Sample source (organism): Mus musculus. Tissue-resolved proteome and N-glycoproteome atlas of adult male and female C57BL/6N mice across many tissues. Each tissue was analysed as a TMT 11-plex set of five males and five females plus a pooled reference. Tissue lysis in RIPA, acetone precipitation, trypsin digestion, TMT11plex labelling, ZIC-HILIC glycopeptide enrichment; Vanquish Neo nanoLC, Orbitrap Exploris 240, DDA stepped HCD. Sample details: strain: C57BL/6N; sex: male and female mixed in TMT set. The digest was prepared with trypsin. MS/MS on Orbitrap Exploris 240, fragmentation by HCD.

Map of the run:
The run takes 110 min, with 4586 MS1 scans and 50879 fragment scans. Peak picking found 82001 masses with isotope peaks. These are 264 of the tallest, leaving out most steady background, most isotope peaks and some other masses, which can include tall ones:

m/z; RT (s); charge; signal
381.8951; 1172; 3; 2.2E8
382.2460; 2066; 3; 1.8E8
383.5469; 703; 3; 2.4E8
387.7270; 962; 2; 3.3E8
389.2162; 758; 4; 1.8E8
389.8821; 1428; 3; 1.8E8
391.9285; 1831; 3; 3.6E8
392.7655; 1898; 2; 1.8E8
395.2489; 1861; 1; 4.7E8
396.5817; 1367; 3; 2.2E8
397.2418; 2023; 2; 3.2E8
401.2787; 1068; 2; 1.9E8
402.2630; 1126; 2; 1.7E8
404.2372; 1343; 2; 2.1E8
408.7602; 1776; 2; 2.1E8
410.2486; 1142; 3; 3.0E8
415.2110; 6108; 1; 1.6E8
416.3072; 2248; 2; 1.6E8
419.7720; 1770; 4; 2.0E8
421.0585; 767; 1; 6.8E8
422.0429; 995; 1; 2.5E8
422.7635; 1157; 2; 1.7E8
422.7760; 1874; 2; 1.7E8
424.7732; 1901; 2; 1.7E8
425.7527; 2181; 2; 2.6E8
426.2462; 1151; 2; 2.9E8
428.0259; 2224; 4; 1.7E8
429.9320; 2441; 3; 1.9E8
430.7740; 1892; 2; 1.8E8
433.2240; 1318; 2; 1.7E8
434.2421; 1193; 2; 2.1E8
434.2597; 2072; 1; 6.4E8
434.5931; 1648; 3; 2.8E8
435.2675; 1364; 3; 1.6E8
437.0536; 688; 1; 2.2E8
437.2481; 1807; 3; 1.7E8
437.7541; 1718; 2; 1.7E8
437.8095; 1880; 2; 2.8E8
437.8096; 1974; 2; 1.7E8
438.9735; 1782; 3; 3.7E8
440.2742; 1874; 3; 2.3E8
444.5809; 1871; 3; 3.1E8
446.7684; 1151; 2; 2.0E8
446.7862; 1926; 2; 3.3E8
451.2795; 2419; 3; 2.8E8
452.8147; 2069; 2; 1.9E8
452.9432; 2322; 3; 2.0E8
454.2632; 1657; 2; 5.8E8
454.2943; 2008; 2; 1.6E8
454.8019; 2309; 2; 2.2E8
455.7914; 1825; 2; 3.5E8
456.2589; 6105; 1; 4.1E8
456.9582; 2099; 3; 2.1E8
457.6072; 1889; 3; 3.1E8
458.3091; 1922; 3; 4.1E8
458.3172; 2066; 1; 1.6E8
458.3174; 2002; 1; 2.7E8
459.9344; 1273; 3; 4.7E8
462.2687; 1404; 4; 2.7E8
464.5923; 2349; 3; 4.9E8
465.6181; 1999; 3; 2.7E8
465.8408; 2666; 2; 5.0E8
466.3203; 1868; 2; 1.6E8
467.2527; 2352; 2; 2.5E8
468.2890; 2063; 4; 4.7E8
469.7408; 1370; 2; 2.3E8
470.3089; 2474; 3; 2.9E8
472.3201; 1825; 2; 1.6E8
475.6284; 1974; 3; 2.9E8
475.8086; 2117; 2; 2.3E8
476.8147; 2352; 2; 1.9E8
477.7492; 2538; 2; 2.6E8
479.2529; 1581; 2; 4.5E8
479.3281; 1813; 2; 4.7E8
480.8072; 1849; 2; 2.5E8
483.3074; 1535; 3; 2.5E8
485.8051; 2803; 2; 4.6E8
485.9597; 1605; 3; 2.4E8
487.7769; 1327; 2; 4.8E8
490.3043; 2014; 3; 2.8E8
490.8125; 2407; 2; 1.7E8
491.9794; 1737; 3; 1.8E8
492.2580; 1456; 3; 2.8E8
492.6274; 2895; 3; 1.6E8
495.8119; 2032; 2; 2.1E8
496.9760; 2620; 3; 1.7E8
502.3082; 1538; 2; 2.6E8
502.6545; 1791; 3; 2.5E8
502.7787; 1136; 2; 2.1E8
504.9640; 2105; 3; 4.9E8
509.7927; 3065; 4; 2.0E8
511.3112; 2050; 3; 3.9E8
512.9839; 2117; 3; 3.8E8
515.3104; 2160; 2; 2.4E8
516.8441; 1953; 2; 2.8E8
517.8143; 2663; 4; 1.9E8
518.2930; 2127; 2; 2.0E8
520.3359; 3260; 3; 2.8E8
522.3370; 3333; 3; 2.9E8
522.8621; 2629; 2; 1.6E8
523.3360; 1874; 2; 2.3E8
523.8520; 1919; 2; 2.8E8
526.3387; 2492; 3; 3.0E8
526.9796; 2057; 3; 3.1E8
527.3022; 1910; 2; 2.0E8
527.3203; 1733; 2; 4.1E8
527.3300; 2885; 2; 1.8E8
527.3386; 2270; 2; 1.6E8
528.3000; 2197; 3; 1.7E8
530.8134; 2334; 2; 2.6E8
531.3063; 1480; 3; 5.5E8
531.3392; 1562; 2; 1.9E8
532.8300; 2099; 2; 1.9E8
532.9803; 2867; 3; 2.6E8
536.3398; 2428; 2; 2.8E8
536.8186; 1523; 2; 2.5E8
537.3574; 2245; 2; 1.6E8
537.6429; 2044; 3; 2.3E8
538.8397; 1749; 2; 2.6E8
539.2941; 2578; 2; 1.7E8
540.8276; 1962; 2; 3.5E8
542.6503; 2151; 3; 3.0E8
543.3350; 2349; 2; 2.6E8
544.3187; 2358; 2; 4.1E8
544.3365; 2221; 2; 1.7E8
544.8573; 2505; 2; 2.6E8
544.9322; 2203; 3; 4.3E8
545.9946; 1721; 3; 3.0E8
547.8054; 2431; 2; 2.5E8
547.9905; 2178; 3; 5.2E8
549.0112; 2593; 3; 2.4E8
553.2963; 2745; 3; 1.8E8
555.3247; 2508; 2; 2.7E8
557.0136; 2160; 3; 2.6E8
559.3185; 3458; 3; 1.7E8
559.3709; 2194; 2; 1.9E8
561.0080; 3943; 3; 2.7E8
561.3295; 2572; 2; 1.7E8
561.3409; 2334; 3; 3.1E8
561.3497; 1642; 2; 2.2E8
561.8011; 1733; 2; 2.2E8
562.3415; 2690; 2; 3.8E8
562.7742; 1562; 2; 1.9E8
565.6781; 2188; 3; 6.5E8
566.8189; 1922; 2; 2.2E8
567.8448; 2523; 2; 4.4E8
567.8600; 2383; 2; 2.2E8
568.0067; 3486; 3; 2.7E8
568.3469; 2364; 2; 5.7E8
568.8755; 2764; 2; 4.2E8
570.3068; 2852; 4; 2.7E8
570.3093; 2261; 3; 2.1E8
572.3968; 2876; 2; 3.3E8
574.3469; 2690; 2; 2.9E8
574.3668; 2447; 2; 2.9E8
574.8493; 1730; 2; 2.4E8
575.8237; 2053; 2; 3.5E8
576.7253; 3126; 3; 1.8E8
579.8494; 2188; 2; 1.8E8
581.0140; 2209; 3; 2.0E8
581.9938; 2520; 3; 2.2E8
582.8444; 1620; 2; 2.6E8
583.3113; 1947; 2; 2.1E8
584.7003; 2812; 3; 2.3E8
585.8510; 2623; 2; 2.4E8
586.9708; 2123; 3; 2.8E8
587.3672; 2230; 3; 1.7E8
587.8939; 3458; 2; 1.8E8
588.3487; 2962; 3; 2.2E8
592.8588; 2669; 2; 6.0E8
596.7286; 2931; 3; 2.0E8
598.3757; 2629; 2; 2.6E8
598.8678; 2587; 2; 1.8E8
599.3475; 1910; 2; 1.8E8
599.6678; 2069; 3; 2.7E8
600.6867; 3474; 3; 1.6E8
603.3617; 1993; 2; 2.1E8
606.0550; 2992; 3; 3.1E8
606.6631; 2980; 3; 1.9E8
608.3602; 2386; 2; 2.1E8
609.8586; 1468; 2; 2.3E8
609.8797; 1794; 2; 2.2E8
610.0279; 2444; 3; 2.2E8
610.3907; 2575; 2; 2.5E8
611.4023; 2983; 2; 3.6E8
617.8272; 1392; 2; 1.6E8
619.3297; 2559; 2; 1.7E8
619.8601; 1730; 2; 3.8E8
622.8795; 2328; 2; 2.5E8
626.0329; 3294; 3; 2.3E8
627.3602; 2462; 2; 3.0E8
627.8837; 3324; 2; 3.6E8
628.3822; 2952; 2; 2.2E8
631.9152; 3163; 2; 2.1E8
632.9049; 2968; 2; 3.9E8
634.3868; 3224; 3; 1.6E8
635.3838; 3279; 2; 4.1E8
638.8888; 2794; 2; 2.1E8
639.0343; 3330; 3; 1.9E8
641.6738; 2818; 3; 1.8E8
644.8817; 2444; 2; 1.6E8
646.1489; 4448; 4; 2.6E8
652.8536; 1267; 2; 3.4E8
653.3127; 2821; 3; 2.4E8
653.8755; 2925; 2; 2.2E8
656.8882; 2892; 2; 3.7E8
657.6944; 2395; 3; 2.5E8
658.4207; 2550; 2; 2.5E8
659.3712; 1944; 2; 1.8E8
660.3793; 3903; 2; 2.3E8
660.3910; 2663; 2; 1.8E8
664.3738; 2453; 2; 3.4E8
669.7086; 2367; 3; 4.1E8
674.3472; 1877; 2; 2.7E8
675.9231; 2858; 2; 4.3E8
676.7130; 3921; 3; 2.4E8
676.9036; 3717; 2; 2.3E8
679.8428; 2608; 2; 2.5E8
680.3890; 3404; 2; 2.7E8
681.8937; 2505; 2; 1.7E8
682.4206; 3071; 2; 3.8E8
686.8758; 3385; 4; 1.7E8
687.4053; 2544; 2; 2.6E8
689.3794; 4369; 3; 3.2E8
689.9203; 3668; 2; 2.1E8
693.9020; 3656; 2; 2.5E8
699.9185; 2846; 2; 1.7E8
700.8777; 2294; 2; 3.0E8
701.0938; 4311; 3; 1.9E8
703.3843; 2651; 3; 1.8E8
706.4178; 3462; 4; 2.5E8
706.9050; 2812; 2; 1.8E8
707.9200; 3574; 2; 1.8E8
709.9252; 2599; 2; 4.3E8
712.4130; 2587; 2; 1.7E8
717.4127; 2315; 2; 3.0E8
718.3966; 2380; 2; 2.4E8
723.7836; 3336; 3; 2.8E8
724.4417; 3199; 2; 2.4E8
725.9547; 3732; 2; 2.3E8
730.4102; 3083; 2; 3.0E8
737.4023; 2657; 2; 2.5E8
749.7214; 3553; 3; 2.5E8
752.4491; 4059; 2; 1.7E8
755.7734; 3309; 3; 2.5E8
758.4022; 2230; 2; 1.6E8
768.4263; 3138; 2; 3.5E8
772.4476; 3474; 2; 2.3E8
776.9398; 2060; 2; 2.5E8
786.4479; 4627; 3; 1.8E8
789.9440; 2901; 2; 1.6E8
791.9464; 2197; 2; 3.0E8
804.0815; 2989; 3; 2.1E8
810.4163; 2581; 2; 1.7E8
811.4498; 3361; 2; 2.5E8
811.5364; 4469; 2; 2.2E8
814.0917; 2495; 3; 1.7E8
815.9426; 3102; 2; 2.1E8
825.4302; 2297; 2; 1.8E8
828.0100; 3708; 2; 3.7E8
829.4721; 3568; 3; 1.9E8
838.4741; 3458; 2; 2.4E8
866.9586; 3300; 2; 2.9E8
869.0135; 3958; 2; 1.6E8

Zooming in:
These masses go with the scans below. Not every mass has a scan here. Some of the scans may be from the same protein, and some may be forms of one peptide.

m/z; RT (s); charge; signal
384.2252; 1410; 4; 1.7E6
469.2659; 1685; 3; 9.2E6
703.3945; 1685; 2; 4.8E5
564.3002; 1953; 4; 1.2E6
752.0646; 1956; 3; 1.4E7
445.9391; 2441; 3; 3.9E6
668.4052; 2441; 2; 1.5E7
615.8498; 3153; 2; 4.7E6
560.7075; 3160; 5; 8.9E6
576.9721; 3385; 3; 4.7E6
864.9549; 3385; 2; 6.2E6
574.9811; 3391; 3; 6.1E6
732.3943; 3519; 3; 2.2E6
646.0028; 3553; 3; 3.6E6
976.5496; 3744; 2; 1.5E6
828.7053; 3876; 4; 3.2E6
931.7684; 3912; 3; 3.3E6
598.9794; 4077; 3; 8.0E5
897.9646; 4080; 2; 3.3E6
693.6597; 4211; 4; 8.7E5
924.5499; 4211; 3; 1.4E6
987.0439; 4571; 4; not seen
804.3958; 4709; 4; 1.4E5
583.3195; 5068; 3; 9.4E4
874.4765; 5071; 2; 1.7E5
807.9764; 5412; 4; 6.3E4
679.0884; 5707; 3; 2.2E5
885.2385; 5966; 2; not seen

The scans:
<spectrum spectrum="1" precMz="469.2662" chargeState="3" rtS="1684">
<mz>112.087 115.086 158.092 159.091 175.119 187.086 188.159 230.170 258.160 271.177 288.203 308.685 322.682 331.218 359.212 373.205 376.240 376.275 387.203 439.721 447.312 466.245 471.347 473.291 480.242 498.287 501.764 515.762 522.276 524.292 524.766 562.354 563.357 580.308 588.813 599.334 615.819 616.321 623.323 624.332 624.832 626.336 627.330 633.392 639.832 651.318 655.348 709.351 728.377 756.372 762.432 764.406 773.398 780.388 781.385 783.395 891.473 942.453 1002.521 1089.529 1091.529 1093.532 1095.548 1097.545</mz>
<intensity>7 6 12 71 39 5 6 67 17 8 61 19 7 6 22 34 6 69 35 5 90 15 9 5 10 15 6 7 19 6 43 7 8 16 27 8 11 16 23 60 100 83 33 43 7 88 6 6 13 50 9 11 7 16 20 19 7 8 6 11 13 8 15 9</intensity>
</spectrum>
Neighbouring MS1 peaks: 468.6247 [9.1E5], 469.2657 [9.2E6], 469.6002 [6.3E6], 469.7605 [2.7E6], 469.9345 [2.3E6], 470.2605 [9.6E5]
Best candidate: (+229.16)-EREEWAK(+229.16) (0.99)
Assignments: imm(R-NH3) (112.09), imm(W) (159.09), intact tag (230.17), b2^2 (258.16), y3-NH3^2 (308.69), b3^2 (322.68), a1 (331.22), b1 (359.21), y4-NH3^2 (373.21), y1 (376.28), b4^2 (387.20), y2 (447.31), b5^2 (480.24), b2-NH3 (498.29), b6^2 (515.76), y6^2 (524.29), b3-NH3 (627.33), y3 (633.39), b4-NH3 (756.37), y4 (762.43), b4 (773.40), y5 (891.47), b5-NH3 (942.45)

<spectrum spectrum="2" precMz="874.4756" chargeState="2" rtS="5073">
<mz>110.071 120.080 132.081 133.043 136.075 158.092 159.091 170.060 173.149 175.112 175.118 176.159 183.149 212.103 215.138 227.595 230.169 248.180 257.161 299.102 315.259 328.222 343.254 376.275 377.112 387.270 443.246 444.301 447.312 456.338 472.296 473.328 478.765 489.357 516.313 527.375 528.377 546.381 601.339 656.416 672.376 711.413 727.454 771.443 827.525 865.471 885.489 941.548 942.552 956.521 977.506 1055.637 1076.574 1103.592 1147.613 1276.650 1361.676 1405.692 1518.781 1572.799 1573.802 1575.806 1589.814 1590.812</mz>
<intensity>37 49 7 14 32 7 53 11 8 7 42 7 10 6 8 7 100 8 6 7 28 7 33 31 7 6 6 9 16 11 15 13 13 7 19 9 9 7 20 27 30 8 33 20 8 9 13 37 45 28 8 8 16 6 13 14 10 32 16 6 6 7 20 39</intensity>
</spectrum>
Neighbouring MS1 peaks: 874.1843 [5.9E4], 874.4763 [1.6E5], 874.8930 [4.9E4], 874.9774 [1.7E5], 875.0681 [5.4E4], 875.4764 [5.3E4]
Best candidate: (+229.16)-IEEAVNAFEELVR (0.99)
Assignments: imm(F) (120.08), y1-NH3 (158.09), y1 (175.12), intact tag (230.17), y2-NH3 (257.16), a1 (315.26), b1 (343.25), y3 (387.27), a2 (444.30), b2 (472.30), y4 (516.31), b3 (601.34), b4 (672.38), b5 (771.44), precursor-H2O^2 (865.47), b6 (885.49), b7 (956.52), y8 (977.51), y9 (1076.57), b8 (1103.59), y10 (1147.61), y11 (1276.65), b10 (1361.68), y12 (1405.69)

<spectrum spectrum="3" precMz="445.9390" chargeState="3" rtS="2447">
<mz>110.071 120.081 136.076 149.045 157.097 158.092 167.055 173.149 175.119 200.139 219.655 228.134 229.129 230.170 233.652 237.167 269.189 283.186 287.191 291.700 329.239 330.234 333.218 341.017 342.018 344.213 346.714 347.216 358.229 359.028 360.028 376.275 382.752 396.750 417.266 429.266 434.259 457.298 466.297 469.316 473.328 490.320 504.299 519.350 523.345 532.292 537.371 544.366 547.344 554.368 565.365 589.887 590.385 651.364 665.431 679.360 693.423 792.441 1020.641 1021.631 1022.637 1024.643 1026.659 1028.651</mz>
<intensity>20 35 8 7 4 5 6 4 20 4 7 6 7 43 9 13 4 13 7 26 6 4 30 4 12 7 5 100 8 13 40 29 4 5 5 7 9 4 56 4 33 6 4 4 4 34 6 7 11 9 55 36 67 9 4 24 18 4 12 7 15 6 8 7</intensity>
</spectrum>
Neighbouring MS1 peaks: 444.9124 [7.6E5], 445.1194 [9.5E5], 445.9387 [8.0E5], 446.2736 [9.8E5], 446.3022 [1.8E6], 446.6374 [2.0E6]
Best candidate: (+229.16)-SSQFLAPK(+229.16) (0.98)
Assignments: imm(F) (120.08), intact tag (230.17), y2^2 (237.17), y1 (376.28), y2 (473.33), a3 (504.30), b3 (532.29), y3 (544.37), a4 (651.36), b4 (679.36), b5 (792.44)

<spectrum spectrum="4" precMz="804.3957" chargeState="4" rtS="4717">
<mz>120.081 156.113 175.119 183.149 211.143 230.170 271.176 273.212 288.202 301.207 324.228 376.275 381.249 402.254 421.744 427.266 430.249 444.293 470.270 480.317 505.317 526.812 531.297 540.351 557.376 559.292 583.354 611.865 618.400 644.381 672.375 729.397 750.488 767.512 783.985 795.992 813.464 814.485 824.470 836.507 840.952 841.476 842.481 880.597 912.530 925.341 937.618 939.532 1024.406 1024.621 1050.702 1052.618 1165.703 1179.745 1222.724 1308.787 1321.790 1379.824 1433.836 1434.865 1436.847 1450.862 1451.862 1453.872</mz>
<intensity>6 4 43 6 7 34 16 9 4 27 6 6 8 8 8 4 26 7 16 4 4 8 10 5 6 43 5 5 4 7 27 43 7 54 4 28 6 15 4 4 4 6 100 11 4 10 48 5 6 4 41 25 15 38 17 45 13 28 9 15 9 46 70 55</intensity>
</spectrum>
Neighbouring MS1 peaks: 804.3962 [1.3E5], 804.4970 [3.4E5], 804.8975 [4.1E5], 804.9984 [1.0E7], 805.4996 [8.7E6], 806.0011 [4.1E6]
Best candidate: (+229.16)-MEC(+57.02)C(+57.02)DVPAETLYDVLHDIEYRK(+229.16) (0.60)
Assignments: intact tag (230.17), y1 (376.28), y4 (824.47), b5 (925.34), b6 (1024.41)
Looks chimeric with: (+229.16)-AEELGLPILGVLR, 2+, precursor 805.00. Ions: y1 (175.12), y2 (288.20), b2 (430.25), y4 (444.29), y5 (557.38), b3 (559.29), b4 (672.38), b5 (729.40), y7 (767.51), b6 (842.48), y8 (880.60), y9 (937.62), b7 (939.53), y10 (1050.70), b8 (1052.62), b9 (1165.70), y11 (1179.75), b10 (1222.72), y12 (1308.79), b11 (1321.79)

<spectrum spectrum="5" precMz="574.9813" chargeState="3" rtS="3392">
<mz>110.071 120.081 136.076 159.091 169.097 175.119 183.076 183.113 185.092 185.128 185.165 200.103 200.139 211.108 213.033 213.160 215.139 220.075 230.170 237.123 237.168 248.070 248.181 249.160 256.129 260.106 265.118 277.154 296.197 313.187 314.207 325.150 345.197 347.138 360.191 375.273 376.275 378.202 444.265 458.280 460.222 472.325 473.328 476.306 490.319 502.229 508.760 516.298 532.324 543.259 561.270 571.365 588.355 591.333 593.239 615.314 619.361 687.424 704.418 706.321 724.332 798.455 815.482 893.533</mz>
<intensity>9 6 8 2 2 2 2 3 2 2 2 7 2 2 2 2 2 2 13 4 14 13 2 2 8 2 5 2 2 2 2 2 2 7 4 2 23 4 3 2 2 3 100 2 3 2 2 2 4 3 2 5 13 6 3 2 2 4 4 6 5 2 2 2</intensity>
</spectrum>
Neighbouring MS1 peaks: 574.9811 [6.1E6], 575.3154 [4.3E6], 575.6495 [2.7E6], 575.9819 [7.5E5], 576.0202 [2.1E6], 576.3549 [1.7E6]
Best candidate: SC(+57.02)VITYLAQVDPK(+229.16) (0.99)
Assignments: imm(Y) (136.08), internal-LA (185.13), internal-VI-CO (185.17), internal-AQ (200.10), internal-VI (213.16), internal-IT (215.14), a2 (220.08), intact tag (230.17), internal-TY-CO (237.12), y2^2 (237.17), b2 (248.07), internal-YL-CO (249.16), internal-C(+57.02)V (260.11), internal-TY (265.12), internal-YL (277.15), internal-VIT-H2O (296.20), internal-LAQ (313.19), internal-VIT (314.21), b3 (347.14), internal-ITY-H2O (360.19), y1 (376.28), internal-ITY (378.20), b4 (460.22), y2 (473.33), b5-H2O (543.26), b5 (561.27), y3 (588.36), y4 (687.42), b6-H2O (706.32), b6 (724.33), y5-NH3 (798.46), y5 (815.48)

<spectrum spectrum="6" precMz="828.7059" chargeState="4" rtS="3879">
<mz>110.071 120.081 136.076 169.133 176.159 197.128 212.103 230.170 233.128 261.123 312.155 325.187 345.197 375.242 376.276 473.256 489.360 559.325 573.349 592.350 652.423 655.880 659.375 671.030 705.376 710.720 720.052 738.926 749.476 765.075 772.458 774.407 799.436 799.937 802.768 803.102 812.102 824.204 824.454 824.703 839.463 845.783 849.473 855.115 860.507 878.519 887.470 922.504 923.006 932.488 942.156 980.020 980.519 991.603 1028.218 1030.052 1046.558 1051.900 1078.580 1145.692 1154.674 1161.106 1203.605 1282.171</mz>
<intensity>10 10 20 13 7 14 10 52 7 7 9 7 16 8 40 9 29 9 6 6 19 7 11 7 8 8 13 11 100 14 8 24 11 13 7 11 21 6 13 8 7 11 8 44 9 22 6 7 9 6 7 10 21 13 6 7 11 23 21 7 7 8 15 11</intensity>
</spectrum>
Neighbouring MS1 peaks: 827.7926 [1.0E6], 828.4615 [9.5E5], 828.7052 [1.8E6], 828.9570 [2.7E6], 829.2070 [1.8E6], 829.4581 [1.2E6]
Best candidate: (+229.16)-DQWTK(+229.16)YEEDK(+229.16)FYLEPYLK(+229.16) (0.99)
Assignments: imm(F) (120.08), imm(Y) (136.08), intact tag (230.17), internal-PY-CO (233.13), internal-PY (261.12), b1 (345.20), y4^2 (375.24), y1 (376.28), b2 (473.26), y2 (489.36), b5^2 (559.33), y3 (652.42), b10^3 (671.03), b7^2 (705.38), b11^3 (720.05), y4 (749.48), b12^3 (774.41), b13^3 (812.10), precursor-H2O^4 (824.20), precursor-NH3^4 (824.45), precursor-NH3^4 isotope (824.70), b14^3 (855.12), y5-H2O (860.51), y5 (878.52), b15^3 (887.47), y6 (991.60), y7 (1154.67), b12^2 (1161.11), b14^2 (1282.17)

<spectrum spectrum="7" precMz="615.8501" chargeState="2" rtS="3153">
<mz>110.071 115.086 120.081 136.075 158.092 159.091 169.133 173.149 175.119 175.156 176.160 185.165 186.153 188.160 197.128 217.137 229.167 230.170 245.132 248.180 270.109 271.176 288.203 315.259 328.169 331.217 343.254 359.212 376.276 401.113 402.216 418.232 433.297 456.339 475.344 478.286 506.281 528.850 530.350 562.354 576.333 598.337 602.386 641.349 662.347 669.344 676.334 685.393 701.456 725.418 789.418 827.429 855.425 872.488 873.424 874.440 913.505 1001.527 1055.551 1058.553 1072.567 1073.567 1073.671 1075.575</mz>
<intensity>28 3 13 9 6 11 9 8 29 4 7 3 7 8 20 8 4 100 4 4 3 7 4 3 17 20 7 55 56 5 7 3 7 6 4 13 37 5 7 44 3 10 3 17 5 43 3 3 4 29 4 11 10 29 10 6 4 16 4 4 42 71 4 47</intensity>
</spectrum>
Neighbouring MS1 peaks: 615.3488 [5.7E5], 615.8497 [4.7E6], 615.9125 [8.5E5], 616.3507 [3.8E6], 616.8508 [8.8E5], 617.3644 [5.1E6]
Best candidate: no reliable match

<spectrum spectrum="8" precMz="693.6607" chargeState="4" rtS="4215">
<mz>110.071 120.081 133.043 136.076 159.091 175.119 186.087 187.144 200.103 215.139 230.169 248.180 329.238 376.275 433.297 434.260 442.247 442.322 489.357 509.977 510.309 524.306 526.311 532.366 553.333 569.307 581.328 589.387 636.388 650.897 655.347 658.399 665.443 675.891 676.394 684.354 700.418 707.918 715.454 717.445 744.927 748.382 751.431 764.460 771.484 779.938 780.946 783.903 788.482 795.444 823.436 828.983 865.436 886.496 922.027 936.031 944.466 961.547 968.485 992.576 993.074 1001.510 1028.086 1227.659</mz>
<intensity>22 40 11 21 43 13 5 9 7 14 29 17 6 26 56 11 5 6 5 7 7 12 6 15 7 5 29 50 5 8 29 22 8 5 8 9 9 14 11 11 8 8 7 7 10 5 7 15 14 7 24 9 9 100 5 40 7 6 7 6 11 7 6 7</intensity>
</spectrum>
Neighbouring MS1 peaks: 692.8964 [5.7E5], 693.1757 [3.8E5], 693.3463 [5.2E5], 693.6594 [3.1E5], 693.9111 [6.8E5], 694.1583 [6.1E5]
Best candidate: (+229.16)-VISELN(+0.98)GK(+229.16)NIEDVIAQGVGK(+229.16) (0.80); (+229.16)-VISELNGK(+229.16)N(+0.98)IEDVIAQGVGK(+229.16) (0.10)
These differ only in where the modification sits.
Assignments (first sequence): internal-QG (186.09), internal-AQ (200.10), intact tag (230.17), b1 (329.24), y1 (376.28), y2 (433.30), b2 (442.32), y3 (532.37), y4 (589.39), b8^2 (650.90), b4 (658.40), y5-NH3 (700.42), b9^2 (707.92), y5 (717.45), b10^2 (764.46), b5 (771.48), y6 (788.48), b11^2 (828.98), b13^2 (936.03), b14^2 (992.58), b14^2 isotope (993.07), b15^2 (1028.09)

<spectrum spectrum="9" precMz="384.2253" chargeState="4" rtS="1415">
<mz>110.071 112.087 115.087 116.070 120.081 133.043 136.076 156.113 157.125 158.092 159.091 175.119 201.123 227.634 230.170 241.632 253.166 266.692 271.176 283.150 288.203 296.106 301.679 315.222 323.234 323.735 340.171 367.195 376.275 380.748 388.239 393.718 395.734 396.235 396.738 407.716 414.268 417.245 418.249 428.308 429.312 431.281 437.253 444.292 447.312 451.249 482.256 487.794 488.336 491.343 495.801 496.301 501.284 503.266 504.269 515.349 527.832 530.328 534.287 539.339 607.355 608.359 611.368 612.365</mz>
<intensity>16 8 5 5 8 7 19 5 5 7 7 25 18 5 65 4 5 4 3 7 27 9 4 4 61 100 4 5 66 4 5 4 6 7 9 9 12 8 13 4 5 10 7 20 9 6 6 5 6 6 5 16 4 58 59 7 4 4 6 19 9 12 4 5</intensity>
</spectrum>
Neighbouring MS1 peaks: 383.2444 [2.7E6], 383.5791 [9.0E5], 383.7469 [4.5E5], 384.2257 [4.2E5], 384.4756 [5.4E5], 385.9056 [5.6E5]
Best candidate: K(+229.16)EREEWAK(+229.16) (0.40); (+229.16)-KEREEWAK(+229.16) (0.05)
These differ only in where the modification sits.
Assignments (first sequence): imm(R-NH3) (112.09), imm(W) (159.09), intact tag (230.17), y1 (376.28), y2 (447.31), b5^2 (451.25)

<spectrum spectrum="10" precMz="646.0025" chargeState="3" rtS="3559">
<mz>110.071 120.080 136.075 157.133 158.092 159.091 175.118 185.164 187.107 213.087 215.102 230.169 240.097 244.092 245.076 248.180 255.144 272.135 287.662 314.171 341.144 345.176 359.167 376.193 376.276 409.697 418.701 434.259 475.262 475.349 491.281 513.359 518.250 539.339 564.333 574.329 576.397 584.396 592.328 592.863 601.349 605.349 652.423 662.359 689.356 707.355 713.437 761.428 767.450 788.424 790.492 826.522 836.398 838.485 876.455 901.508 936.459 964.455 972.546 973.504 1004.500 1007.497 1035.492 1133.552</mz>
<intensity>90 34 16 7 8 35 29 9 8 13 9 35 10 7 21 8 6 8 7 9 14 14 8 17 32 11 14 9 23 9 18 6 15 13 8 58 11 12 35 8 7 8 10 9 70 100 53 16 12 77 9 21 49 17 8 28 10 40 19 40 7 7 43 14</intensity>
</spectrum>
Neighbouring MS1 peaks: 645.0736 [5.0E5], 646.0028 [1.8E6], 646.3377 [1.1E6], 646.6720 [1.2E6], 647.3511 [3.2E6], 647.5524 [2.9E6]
Best candidate: (+229.16)-GFGTDEQAIVDVVSNR (0.99)
Assignments: imm(F) (120.08), y1-NH3 (158.09), y1 (175.12), internal-VS (187.11), internal-VD (215.10), intact tag (230.17), internal-DE (245.08), y2-NH3 (272.14), internal-VDV (314.17), y3-NH3 (359.17), y3 (376.19), b2 (434.26), y4 (475.26), b3 (491.28), a4 (564.33), y5 (574.33), b4 (592.33), y6 (689.36), b5 (707.36), y7 (788.42), b6 (836.40), y8 (901.51), a7 (936.46), b7 (964.46), y9 (972.55), a8 (1007.50), b8 (1035.49)

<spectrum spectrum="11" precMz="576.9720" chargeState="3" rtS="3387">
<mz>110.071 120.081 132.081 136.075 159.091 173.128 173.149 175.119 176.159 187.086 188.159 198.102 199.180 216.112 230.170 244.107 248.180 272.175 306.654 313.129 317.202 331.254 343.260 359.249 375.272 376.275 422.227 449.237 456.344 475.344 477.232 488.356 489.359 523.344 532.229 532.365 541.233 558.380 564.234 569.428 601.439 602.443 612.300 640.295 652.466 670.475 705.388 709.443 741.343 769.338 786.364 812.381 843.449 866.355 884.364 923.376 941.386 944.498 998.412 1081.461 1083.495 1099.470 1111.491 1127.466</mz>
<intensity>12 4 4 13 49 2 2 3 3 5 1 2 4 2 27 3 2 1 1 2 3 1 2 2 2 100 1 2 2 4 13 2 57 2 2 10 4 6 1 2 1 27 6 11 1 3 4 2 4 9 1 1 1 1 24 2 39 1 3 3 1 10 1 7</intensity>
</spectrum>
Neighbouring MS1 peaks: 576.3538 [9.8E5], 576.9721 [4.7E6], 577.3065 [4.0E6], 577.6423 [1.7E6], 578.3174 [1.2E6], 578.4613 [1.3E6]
Best candidate: (+229.16)-SC(+57.02)YEDGWLIK(+229.16) (0.99)
Assignments: imm(Y) (136.08), imm(W) (159.09), internal-GW-CO (216.11), intact tag (230.17), internal-GW (244.11), b1 (317.20), y1-NH3 (359.25), y1 (376.28), a2 (449.24), b2 (477.23), y2 (489.36), y3 (602.44), a3 (612.30), b3 (640.30), a4 (741.34), b4 (769.34), b5-H2O (866.36), b5 (884.36), b6-H2O (923.38), b6 (941.39), a7 (1099.47), b7 (1127.47)

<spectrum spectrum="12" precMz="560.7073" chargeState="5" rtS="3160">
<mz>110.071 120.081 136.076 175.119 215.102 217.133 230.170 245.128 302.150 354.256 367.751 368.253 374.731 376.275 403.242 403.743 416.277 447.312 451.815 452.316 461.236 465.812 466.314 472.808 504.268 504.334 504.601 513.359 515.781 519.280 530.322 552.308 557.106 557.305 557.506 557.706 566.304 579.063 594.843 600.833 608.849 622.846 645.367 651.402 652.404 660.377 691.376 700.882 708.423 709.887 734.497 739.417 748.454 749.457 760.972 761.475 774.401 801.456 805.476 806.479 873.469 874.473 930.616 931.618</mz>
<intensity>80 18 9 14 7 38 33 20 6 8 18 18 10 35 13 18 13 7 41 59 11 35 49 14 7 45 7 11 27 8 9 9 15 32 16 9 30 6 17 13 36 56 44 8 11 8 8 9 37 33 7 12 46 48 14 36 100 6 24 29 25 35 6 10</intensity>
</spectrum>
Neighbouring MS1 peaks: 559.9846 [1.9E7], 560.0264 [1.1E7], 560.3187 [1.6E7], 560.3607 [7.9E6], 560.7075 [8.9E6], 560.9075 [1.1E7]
Best candidate: (+229.16)-LGLMRDDTLHETEDVK(+229.16)EAIR (0.99)
Assignments: imm(H) (110.07), y1 (175.12), intact tag (230.17), internal-GLM (302.15), y6^2 (472.81), b11^3 (504.27), b11^3 isotope (504.60), b3 (513.36), b7^2 (515.78), y11^3 (519.28), y7^2 (530.32), precursor-H2O^5 (557.11), precursor-NH3^5 (557.31), precursor-NH3^5 isotope (557.51), precursor-NH3^5 2nd isotope (557.71), b8^2 (566.30), y8^2 (594.84), b9^2 (622.85), y9^2 (645.37), b10^2 (691.38), y10-H2O^2 (700.88), y10^2 (709.89)

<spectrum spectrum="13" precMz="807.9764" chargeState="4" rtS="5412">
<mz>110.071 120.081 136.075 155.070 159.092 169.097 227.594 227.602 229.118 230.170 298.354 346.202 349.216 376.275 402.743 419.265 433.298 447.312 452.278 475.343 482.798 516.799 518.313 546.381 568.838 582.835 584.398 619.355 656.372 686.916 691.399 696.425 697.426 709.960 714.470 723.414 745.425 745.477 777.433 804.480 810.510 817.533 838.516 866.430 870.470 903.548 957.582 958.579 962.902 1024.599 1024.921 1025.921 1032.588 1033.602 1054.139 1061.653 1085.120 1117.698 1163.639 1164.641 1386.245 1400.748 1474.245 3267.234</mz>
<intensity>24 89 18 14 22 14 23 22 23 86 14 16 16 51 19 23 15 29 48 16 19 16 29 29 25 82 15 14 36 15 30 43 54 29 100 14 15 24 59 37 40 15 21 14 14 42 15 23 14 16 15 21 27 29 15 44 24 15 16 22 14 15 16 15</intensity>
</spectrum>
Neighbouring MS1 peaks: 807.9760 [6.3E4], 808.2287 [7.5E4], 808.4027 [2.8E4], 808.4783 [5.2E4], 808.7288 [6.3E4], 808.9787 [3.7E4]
Best candidate: (+229.16)-DK(+229.16)YVAEFLEWAK(+229.16)PFTQLVK(+229.16) (0.99)
Assignments: imm(F) (120.08), imm(Y) (136.08), imm(W) (159.09), intact tag (230.17), y1 (376.28), y2 (475.34), b4^2 (482.80), b5^2 (518.31), b6^2 (582.84), b7^2 (656.37), y8^2 (709.96), b12^3 (723.41), y9^2 (745.48), b9^2 (777.43), y5 (817.53), y10^2 (838.52), b10^2 (870.47), y13-NH3^2 (1024.60), y7 (1061.65)

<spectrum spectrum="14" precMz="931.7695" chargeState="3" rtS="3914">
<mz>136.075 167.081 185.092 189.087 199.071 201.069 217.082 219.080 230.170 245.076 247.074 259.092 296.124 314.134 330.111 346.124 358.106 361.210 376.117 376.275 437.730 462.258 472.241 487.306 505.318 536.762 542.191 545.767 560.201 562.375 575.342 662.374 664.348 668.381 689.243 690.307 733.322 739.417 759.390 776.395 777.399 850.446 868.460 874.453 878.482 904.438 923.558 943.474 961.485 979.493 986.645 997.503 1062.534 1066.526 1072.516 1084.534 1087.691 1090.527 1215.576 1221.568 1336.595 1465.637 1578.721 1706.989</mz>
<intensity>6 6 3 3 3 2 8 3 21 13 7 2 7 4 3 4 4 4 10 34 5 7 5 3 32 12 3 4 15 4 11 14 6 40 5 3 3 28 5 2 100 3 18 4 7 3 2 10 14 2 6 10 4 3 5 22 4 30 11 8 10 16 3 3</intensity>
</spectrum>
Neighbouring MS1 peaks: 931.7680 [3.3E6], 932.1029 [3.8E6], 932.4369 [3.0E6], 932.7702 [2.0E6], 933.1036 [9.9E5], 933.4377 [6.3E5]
Best candidate: (+229.16)-MTLSDPSEMDELMSEEAYEK(+229.16) (0.99)
Assignments: imm(Y) (136.08), internal-PS-H2O (167.08), internal-PS (185.09), internal-SE-CO (189.09), internal-SE-H2O (199.07), internal-MS-H2O (201.07), internal-SE (217.08), internal-MS (219.08), intact tag (230.17), internal-DE (245.08), internal-MD (247.07), internal-EE (259.09), internal-PSE-H2O (296.12), internal-PSE (314.13), internal-SEE (346.12), internal-EMD-H2O (358.11), b1 (361.21), internal-EMD (376.12), y1 (376.28), b2 (462.26), y2-H2O (487.31), y2 (505.32), internal-PSEMD (560.20), b3 (575.34), b4 (662.37), y3 (668.38), internal-PSEMDE (689.24), y4 (739.42), b5-H2O (759.39), b5 (777.40), y5-H2O (850.45), y5 (868.46), b6 (874.45), b7-H2O (943.47), b7 (961.49), y6-H2O (979.49), y6 (997.50), a8 (1062.53), y7-H2O (1066.53), b8-H2O (1072.52), y7 (1084.53), b8 (1090.53), y8 (1215.58), b9 (1221.57), b10 (1336.60), b11 (1465.64), b12 (1578.72)
Looks chimeric with: (+229.16)-FASEITPITISVK(+229.16), 2+, precursor 932.56. Ions: y3 (562.38), b4 (664.35), b6 (878.48), y7 (986.65), y8 (1087.69)

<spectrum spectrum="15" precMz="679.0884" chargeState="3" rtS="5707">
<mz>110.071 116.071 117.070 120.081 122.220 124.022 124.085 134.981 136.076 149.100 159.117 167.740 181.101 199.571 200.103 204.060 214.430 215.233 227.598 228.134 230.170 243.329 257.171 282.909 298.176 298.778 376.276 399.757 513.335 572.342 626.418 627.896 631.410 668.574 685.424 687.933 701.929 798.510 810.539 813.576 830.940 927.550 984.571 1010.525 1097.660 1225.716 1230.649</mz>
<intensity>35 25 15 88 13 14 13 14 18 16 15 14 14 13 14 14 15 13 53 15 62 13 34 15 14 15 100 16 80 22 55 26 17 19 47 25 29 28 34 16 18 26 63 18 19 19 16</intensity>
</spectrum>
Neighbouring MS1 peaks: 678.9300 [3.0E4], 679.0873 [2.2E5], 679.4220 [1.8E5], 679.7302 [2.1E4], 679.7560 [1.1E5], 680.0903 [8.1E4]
Best candidate: (+229.16)-WVGILEGLQAILHK(+229.16) (0.99)
Assignments: imm(H) (110.07), internal-QA (200.10), intact tag (230.17), y2^2 (257.17), y1 (376.28), y2 (513.34), b3 (572.34), y3 (626.42), b4 (685.42), b5 (798.51), y5 (810.54), b6 (927.55), b7 (984.57), b8 (1097.66), b9 (1225.72)

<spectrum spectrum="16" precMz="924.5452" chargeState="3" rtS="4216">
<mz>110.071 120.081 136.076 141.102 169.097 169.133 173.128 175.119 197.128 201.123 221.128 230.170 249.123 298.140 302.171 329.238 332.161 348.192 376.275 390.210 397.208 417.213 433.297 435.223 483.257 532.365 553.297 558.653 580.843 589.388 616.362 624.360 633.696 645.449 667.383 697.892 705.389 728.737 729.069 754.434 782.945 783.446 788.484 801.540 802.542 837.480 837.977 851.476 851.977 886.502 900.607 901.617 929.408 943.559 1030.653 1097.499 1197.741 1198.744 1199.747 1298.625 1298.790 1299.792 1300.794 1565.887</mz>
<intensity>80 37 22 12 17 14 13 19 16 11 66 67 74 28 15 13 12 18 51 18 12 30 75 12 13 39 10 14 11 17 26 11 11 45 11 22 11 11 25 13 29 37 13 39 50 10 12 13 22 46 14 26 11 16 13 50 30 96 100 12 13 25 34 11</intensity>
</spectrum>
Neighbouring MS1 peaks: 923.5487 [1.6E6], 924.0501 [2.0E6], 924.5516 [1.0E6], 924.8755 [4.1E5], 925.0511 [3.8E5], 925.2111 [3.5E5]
Best candidate: (+229.16)-VISELN(+0.98)GK(+229.16)NIEDVIAQGVGK(+229.16) (0.75)
Assignments: intact tag (230.17), b1 (329.24), y1 (376.28), y2 (433.30), y3 (532.37), y4 (589.39), y6 (788.48), b6 (886.50), y14^2 (943.56), b8 (1300.79)

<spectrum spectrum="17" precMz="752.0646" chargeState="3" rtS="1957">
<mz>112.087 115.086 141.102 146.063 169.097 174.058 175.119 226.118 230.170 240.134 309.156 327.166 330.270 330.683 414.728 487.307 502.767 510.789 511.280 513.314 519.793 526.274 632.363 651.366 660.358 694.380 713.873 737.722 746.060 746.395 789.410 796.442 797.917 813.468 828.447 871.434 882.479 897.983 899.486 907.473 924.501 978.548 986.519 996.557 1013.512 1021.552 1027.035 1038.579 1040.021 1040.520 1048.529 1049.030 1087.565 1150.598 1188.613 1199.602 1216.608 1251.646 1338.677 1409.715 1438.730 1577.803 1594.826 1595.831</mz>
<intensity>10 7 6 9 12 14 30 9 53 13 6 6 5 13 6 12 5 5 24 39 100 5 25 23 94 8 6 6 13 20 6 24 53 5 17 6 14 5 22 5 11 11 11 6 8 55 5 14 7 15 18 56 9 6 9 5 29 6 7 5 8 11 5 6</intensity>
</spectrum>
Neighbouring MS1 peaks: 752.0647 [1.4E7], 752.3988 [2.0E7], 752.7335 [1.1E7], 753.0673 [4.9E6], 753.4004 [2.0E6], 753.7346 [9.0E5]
Best candidate: (+42.01)-MEK(+229.16)PAASTEPQGSRPALGR (0.99)
Assignments: imm(R-NH3) (112.09), internal-PA-CO (141.10), a1 (146.06), internal-PA (169.10), b1 (174.06), y1 (175.12), internal-PQ (226.12), intact tag (230.17), internal-PAA (240.13), internal-PAAS (327.17), b3^2 (330.68), b5^2 (414.73), internal-EK(+229.16) (487.31), y10-H2O^2 (510.79), y10-NH3^2 (511.28), y5 (513.31), y10^2 (519.79), internal-PQGSR (526.27), a3 (632.36), y17^3 (651.37), b3 (660.36), y18^3 (694.38), y14^2 (713.87), precursor-H2O^3 (746.06), precursor-NH3^3 (746.40), y16-NH3^2 (789.41), y8-NH3 (796.44), y16^2 (797.92), y8 (813.47), b5 (828.45), b14^2 (871.43), b6 (899.49), y9-NH3 (924.50), b7 (986.52), y10-NH3 (1021.55), y10 (1038.58), b8 (1087.57), y11-NH3 (1150.60), a9 (1188.61), b9 (1216.61), y12-NH3 (1251.65), y13-NH3 (1338.68), y14-NH3 (1409.72), y16-NH3 (1577.80), y16 (1594.83), y16 isotope (1595.83)

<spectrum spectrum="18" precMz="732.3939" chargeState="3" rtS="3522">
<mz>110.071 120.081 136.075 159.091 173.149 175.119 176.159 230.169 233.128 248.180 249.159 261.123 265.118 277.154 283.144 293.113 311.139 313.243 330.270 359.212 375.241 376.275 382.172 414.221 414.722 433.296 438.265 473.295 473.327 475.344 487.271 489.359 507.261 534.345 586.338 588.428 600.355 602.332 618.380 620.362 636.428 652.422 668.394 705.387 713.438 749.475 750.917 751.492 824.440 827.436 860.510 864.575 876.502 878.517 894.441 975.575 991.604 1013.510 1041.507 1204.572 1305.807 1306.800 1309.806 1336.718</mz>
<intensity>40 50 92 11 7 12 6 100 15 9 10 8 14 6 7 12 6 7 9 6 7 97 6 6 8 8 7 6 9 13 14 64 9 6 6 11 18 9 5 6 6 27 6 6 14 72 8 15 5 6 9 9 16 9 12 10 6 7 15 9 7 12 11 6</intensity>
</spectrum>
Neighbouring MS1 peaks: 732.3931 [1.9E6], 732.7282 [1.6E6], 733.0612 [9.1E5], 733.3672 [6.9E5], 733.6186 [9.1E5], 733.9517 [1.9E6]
Compared with scan 6, the neutral mass is about 1116.63 Da lighter. The peaks in common include that scan's y1, y2, y3, y4, y4^2, y5 and y6.
Best candidate: YEEDK(+229.16)FYLEPYLK(+229.16) (0.99)
Assignments: imm(F) (120.08), imm(Y) (136.08), intact tag (230.17), internal-PY-CO (233.13), internal-YL-CO (249.16), internal-PY (261.12), a2 (265.12), internal-YL (277.15), internal-FY-CO (283.14), b2 (293.11), internal-FY (311.14), y4^2 (375.24), y1 (376.28), y2 (489.36), internal-EDK(+229.16) (602.33), internal-DK(+229.16)F (620.36), y3 (652.42), internal-K(+229.16)FY (668.39), y4 (749.48), y5-H2O (860.51), y5 (878.52), b5 (894.44), y6 (991.60), a6 (1013.51), b6 (1041.51), b7 (1204.57)

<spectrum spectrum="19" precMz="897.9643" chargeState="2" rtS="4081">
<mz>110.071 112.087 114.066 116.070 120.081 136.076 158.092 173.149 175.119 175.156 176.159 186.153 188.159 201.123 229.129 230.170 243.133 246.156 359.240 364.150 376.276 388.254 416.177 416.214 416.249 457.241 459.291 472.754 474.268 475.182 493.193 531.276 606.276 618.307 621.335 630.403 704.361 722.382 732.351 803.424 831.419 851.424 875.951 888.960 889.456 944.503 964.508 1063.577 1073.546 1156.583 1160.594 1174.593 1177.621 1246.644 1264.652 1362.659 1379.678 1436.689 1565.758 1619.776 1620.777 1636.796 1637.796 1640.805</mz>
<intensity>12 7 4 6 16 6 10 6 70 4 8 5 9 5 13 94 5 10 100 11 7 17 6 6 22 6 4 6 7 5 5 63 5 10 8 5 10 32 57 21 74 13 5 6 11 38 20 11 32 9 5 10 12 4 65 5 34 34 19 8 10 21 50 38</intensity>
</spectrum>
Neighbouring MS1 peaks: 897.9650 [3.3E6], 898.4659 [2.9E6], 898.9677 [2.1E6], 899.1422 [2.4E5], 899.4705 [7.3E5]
Best candidate: (+229.16)-WDSNVIETFDIAR (0.99)
Assignments: imm(R-NH3) (112.09), imm(F) (120.08), y1-NH3 (158.09), y1 (175.12), y2-NH3 (229.13), intact tag (230.17), internal-IE (243.13), y2 (246.16), y3 (359.24), internal-TFD (364.15), a1 (388.25), internal-DSNV (416.18), b1 (416.25), y4-NH3 (457.24), y4 (474.27), internal-ETFD (493.19), b2 (531.28), b3 (618.31), y5 (621.34), a4 (704.36), y6 (722.38), b4 (732.35), a5 (803.42), b5 (831.42), y7 (851.42), precursor-H2O^2 (888.96), precursor-NH3^2 (889.46), b6 (944.50), y8 (964.51), y9 (1063.58), b7 (1073.55), b8-H2O (1156.58), y10-NH3 (1160.59), b8 (1174.59), y10 (1177.62), y11-H2O (1246.64), y11 (1264.65), y12-NH3 (1362.66), y12 (1379.68), b10 (1436.69)

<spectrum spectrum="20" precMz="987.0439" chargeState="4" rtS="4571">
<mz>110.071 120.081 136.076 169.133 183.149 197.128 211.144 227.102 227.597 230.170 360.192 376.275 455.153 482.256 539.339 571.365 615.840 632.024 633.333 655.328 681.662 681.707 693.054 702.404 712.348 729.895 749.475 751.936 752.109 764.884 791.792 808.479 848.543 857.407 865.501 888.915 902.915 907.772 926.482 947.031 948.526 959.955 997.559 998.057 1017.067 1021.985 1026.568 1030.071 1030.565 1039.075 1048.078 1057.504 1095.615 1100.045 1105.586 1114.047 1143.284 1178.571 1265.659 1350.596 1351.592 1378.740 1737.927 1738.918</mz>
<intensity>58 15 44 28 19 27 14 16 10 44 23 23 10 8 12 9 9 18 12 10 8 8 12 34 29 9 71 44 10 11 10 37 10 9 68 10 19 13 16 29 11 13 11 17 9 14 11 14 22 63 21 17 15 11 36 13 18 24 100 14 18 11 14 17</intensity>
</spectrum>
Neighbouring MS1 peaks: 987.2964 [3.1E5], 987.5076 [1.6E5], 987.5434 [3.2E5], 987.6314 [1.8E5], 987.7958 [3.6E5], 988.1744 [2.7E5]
Best candidate: (+229.16)-MLVQDK(+229.16)TEVLNYTTIPVYLPEITIGAHQGSR (0.90)
Assignments: imm(H) (110.07), imm(Y) (136.08), internal-PV-CO (169.13), internal-IP-CO (183.15), internal-PV (197.13), internal-IP (211.14), internal-PE (227.10), intact tag (230.17), internal-PVY (360.19), y12^2 (633.33), y6 (655.33), b8^2 (702.40), y7 (712.35), b9^2 (751.94), b10^2 (808.48), b11^2 (865.50), y9 (926.48), b12^2 (947.03), b13^2 (997.56), b13^2 isotope (998.06), b14-H2O^2 (1039.08), b14^2 (1048.08), b15-H2O^2 (1095.62), y12 (1265.66), y13 (1378.74), y16 (1737.93), y16 isotope (1738.92)

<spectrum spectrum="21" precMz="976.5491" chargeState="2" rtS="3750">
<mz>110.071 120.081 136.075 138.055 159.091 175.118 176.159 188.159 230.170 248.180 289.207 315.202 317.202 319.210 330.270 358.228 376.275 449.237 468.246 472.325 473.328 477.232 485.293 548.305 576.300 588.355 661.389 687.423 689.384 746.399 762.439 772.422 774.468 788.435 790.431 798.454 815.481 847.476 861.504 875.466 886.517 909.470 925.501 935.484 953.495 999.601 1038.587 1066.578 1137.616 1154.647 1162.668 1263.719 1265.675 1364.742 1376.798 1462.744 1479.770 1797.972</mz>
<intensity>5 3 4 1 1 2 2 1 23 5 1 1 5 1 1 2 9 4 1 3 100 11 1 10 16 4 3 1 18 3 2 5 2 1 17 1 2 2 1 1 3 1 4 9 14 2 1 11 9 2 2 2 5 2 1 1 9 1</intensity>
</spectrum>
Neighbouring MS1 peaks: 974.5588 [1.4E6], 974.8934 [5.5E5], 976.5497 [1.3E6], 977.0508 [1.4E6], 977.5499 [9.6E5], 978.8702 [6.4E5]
Against scan 5, this peptide measures about 229.16 Da heavier. The peaks in common include scan 5's y1, y2, y3, y4 and y5. Moved by the same mass: scan 5's b2 to 477.23, b3 to 576.30, b4 to 689.38, b5 to 790.43, b6 to 953.50.
Best candidate: (+229.16)-SC(+57.02)VITYLAQVDPK(+229.16) (0.99)
Assignments: imm(Y) (136.08), intact tag (230.17), a1 (289.21), b1 (317.20), y1 (376.28), a2 (449.24), y2 (473.33), b2 (477.23), a3 (548.31), b3 (576.30), y3 (588.36), a4 (661.39), y4 (687.42), b4 (689.38), a5 (762.44), b5-H2O (772.42), b5 (790.43), y5-NH3 (798.45), y5 (815.48), y6 (886.52), a6 (925.50), b6-H2O (935.48), b6 (953.50), y7 (999.60), a7 (1038.59), b7 (1066.58), b8 (1137.62), y8 (1162.67), y9 (1263.72), b9 (1265.68), b10 (1364.74), y10 (1376.80), b11-NH3 (1462.74), b11 (1479.77)

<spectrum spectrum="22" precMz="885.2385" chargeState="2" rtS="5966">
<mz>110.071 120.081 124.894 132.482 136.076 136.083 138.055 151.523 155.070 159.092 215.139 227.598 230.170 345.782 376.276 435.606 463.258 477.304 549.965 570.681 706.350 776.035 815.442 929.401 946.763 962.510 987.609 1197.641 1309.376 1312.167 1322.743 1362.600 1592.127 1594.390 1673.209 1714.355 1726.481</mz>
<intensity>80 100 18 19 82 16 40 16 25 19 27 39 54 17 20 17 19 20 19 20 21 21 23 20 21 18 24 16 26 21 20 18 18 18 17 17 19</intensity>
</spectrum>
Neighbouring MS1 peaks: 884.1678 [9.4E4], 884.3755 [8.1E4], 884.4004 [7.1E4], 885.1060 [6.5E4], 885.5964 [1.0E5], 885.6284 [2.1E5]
Best candidate: no confident match

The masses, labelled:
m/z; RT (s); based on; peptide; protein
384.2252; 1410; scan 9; K(+229.16)EREEWAK(+229.16) (only a guess); Uqcrb, if the peptide is right
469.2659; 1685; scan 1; (+229.16)-EREEWAK(+229.16); Uqcrb
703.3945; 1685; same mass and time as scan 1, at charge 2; (+229.16)-EREEWAK(+229.16); Uqcrb
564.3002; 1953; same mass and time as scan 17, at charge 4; (+42.01)-MEK(+229.16)PAASTEPQGSRPALGR; Stard10
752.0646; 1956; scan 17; (+42.01)-MEK(+229.16)PAASTEPQGSRPALGR; Stard10
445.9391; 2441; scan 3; (+229.16)-SSQFLAPK(+229.16); Stard10
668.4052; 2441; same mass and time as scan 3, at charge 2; (+229.16)-SSQFLAPK(+229.16); Stard10
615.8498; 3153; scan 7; no label; -
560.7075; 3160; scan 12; (+229.16)-LGLMRDDTLHETEDVK(+229.16)EAIR; Uqcrb
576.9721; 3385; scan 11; (+229.16)-SC(+57.02)YEDGWLIK(+229.16); Gcsh
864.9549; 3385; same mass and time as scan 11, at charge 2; (+229.16)-SC(+57.02)YEDGWLIK(+229.16); Gcsh
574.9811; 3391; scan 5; SC(+57.02)VITYLAQVDPK(+229.16); Stard10
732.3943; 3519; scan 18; YEEDK(+229.16)FYLEPYLK(+229.16); Uqcrb
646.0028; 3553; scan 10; (+229.16)-GFGTDEQAIVDVVSNR; Anxa7
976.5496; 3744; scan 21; (+229.16)-SC(+57.02)VITYLAQVDPK(+229.16); Stard10
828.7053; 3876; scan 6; (+229.16)-DQWTK(+229.16)YEEDK(+229.16)FYLEPYLK(+229.16); Uqcrb
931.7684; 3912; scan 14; (+229.16)-MTLSDPSEMDELMSEEAYEK(+229.16); Gcsh
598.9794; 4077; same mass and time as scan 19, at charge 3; (+229.16)-WDSNVIETFDIAR; Stard10
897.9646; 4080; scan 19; (+229.16)-WDSNVIETFDIAR; Stard10
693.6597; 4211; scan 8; (+229.16)-VISELN(+0.98)GK(+229.16)NIEDVIAQGVGK(+229.16) (site uncertain); Rplp2
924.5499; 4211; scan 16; (+229.16)-VISELN(+0.98)GK(+229.16)NIEDVIAQGVGK(+229.16) (uncertain); Rplp2, if the peptide is right
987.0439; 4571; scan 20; (+229.16)-MLVQDK(+229.16)TEVLNYTTIPVYLPEITIGAHQGSR; Ndufa10
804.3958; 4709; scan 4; (+229.16)-MEC(+57.02)C(+57.02)DVPAETLYDVLHDIEYRK(+229.16) (uncertain); Stard10, if the peptide is right
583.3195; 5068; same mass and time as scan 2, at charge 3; (+229.16)-IEEAVNAFEELVR; Asph
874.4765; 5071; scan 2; (+229.16)-IEEAVNAFEELVR; Asph
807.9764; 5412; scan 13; (+229.16)-DK(+229.16)YVAEFLEWAK(+229.16)PFTQLVK(+229.16); Cdc42bpb
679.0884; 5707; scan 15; (+229.16)-WVGILEGLQAILHK(+229.16); Cdc42bpb
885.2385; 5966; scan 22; no label; -

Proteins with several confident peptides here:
- Scans 1, 6, 12 and 18: 4 peptides of Cytochrome b-c1 complex subunit 7 (Uqcrb, Q9D855). These scans cover residues 30-49, 79-96 and 104-110 of its 111 residues. Scan 9 may belong here too.
- Scans 3, 5, 17, 19 and 21: 4 peptides of START domain-containing protein 10 (Stard10, Q9JMD3). These scans cover residues 1-19, 95-107, 180-192 and 203-210 of its 291 residues. Scan 4 may belong here too.
- Scans 11 and 14: 2 peptides of Glycine cleavage system H protein, mitochondrial (Gcsh, Q91WK5). These scans cover residues 134-163 of its 170 residues.
- Scans 13 and 15: 2 peptides of Serine/threonine-protein kinase MRCK beta (Cdc42bpb, Q7TT50). These scans cover residues 49-67 and 1206-1219 of its 1713 residues.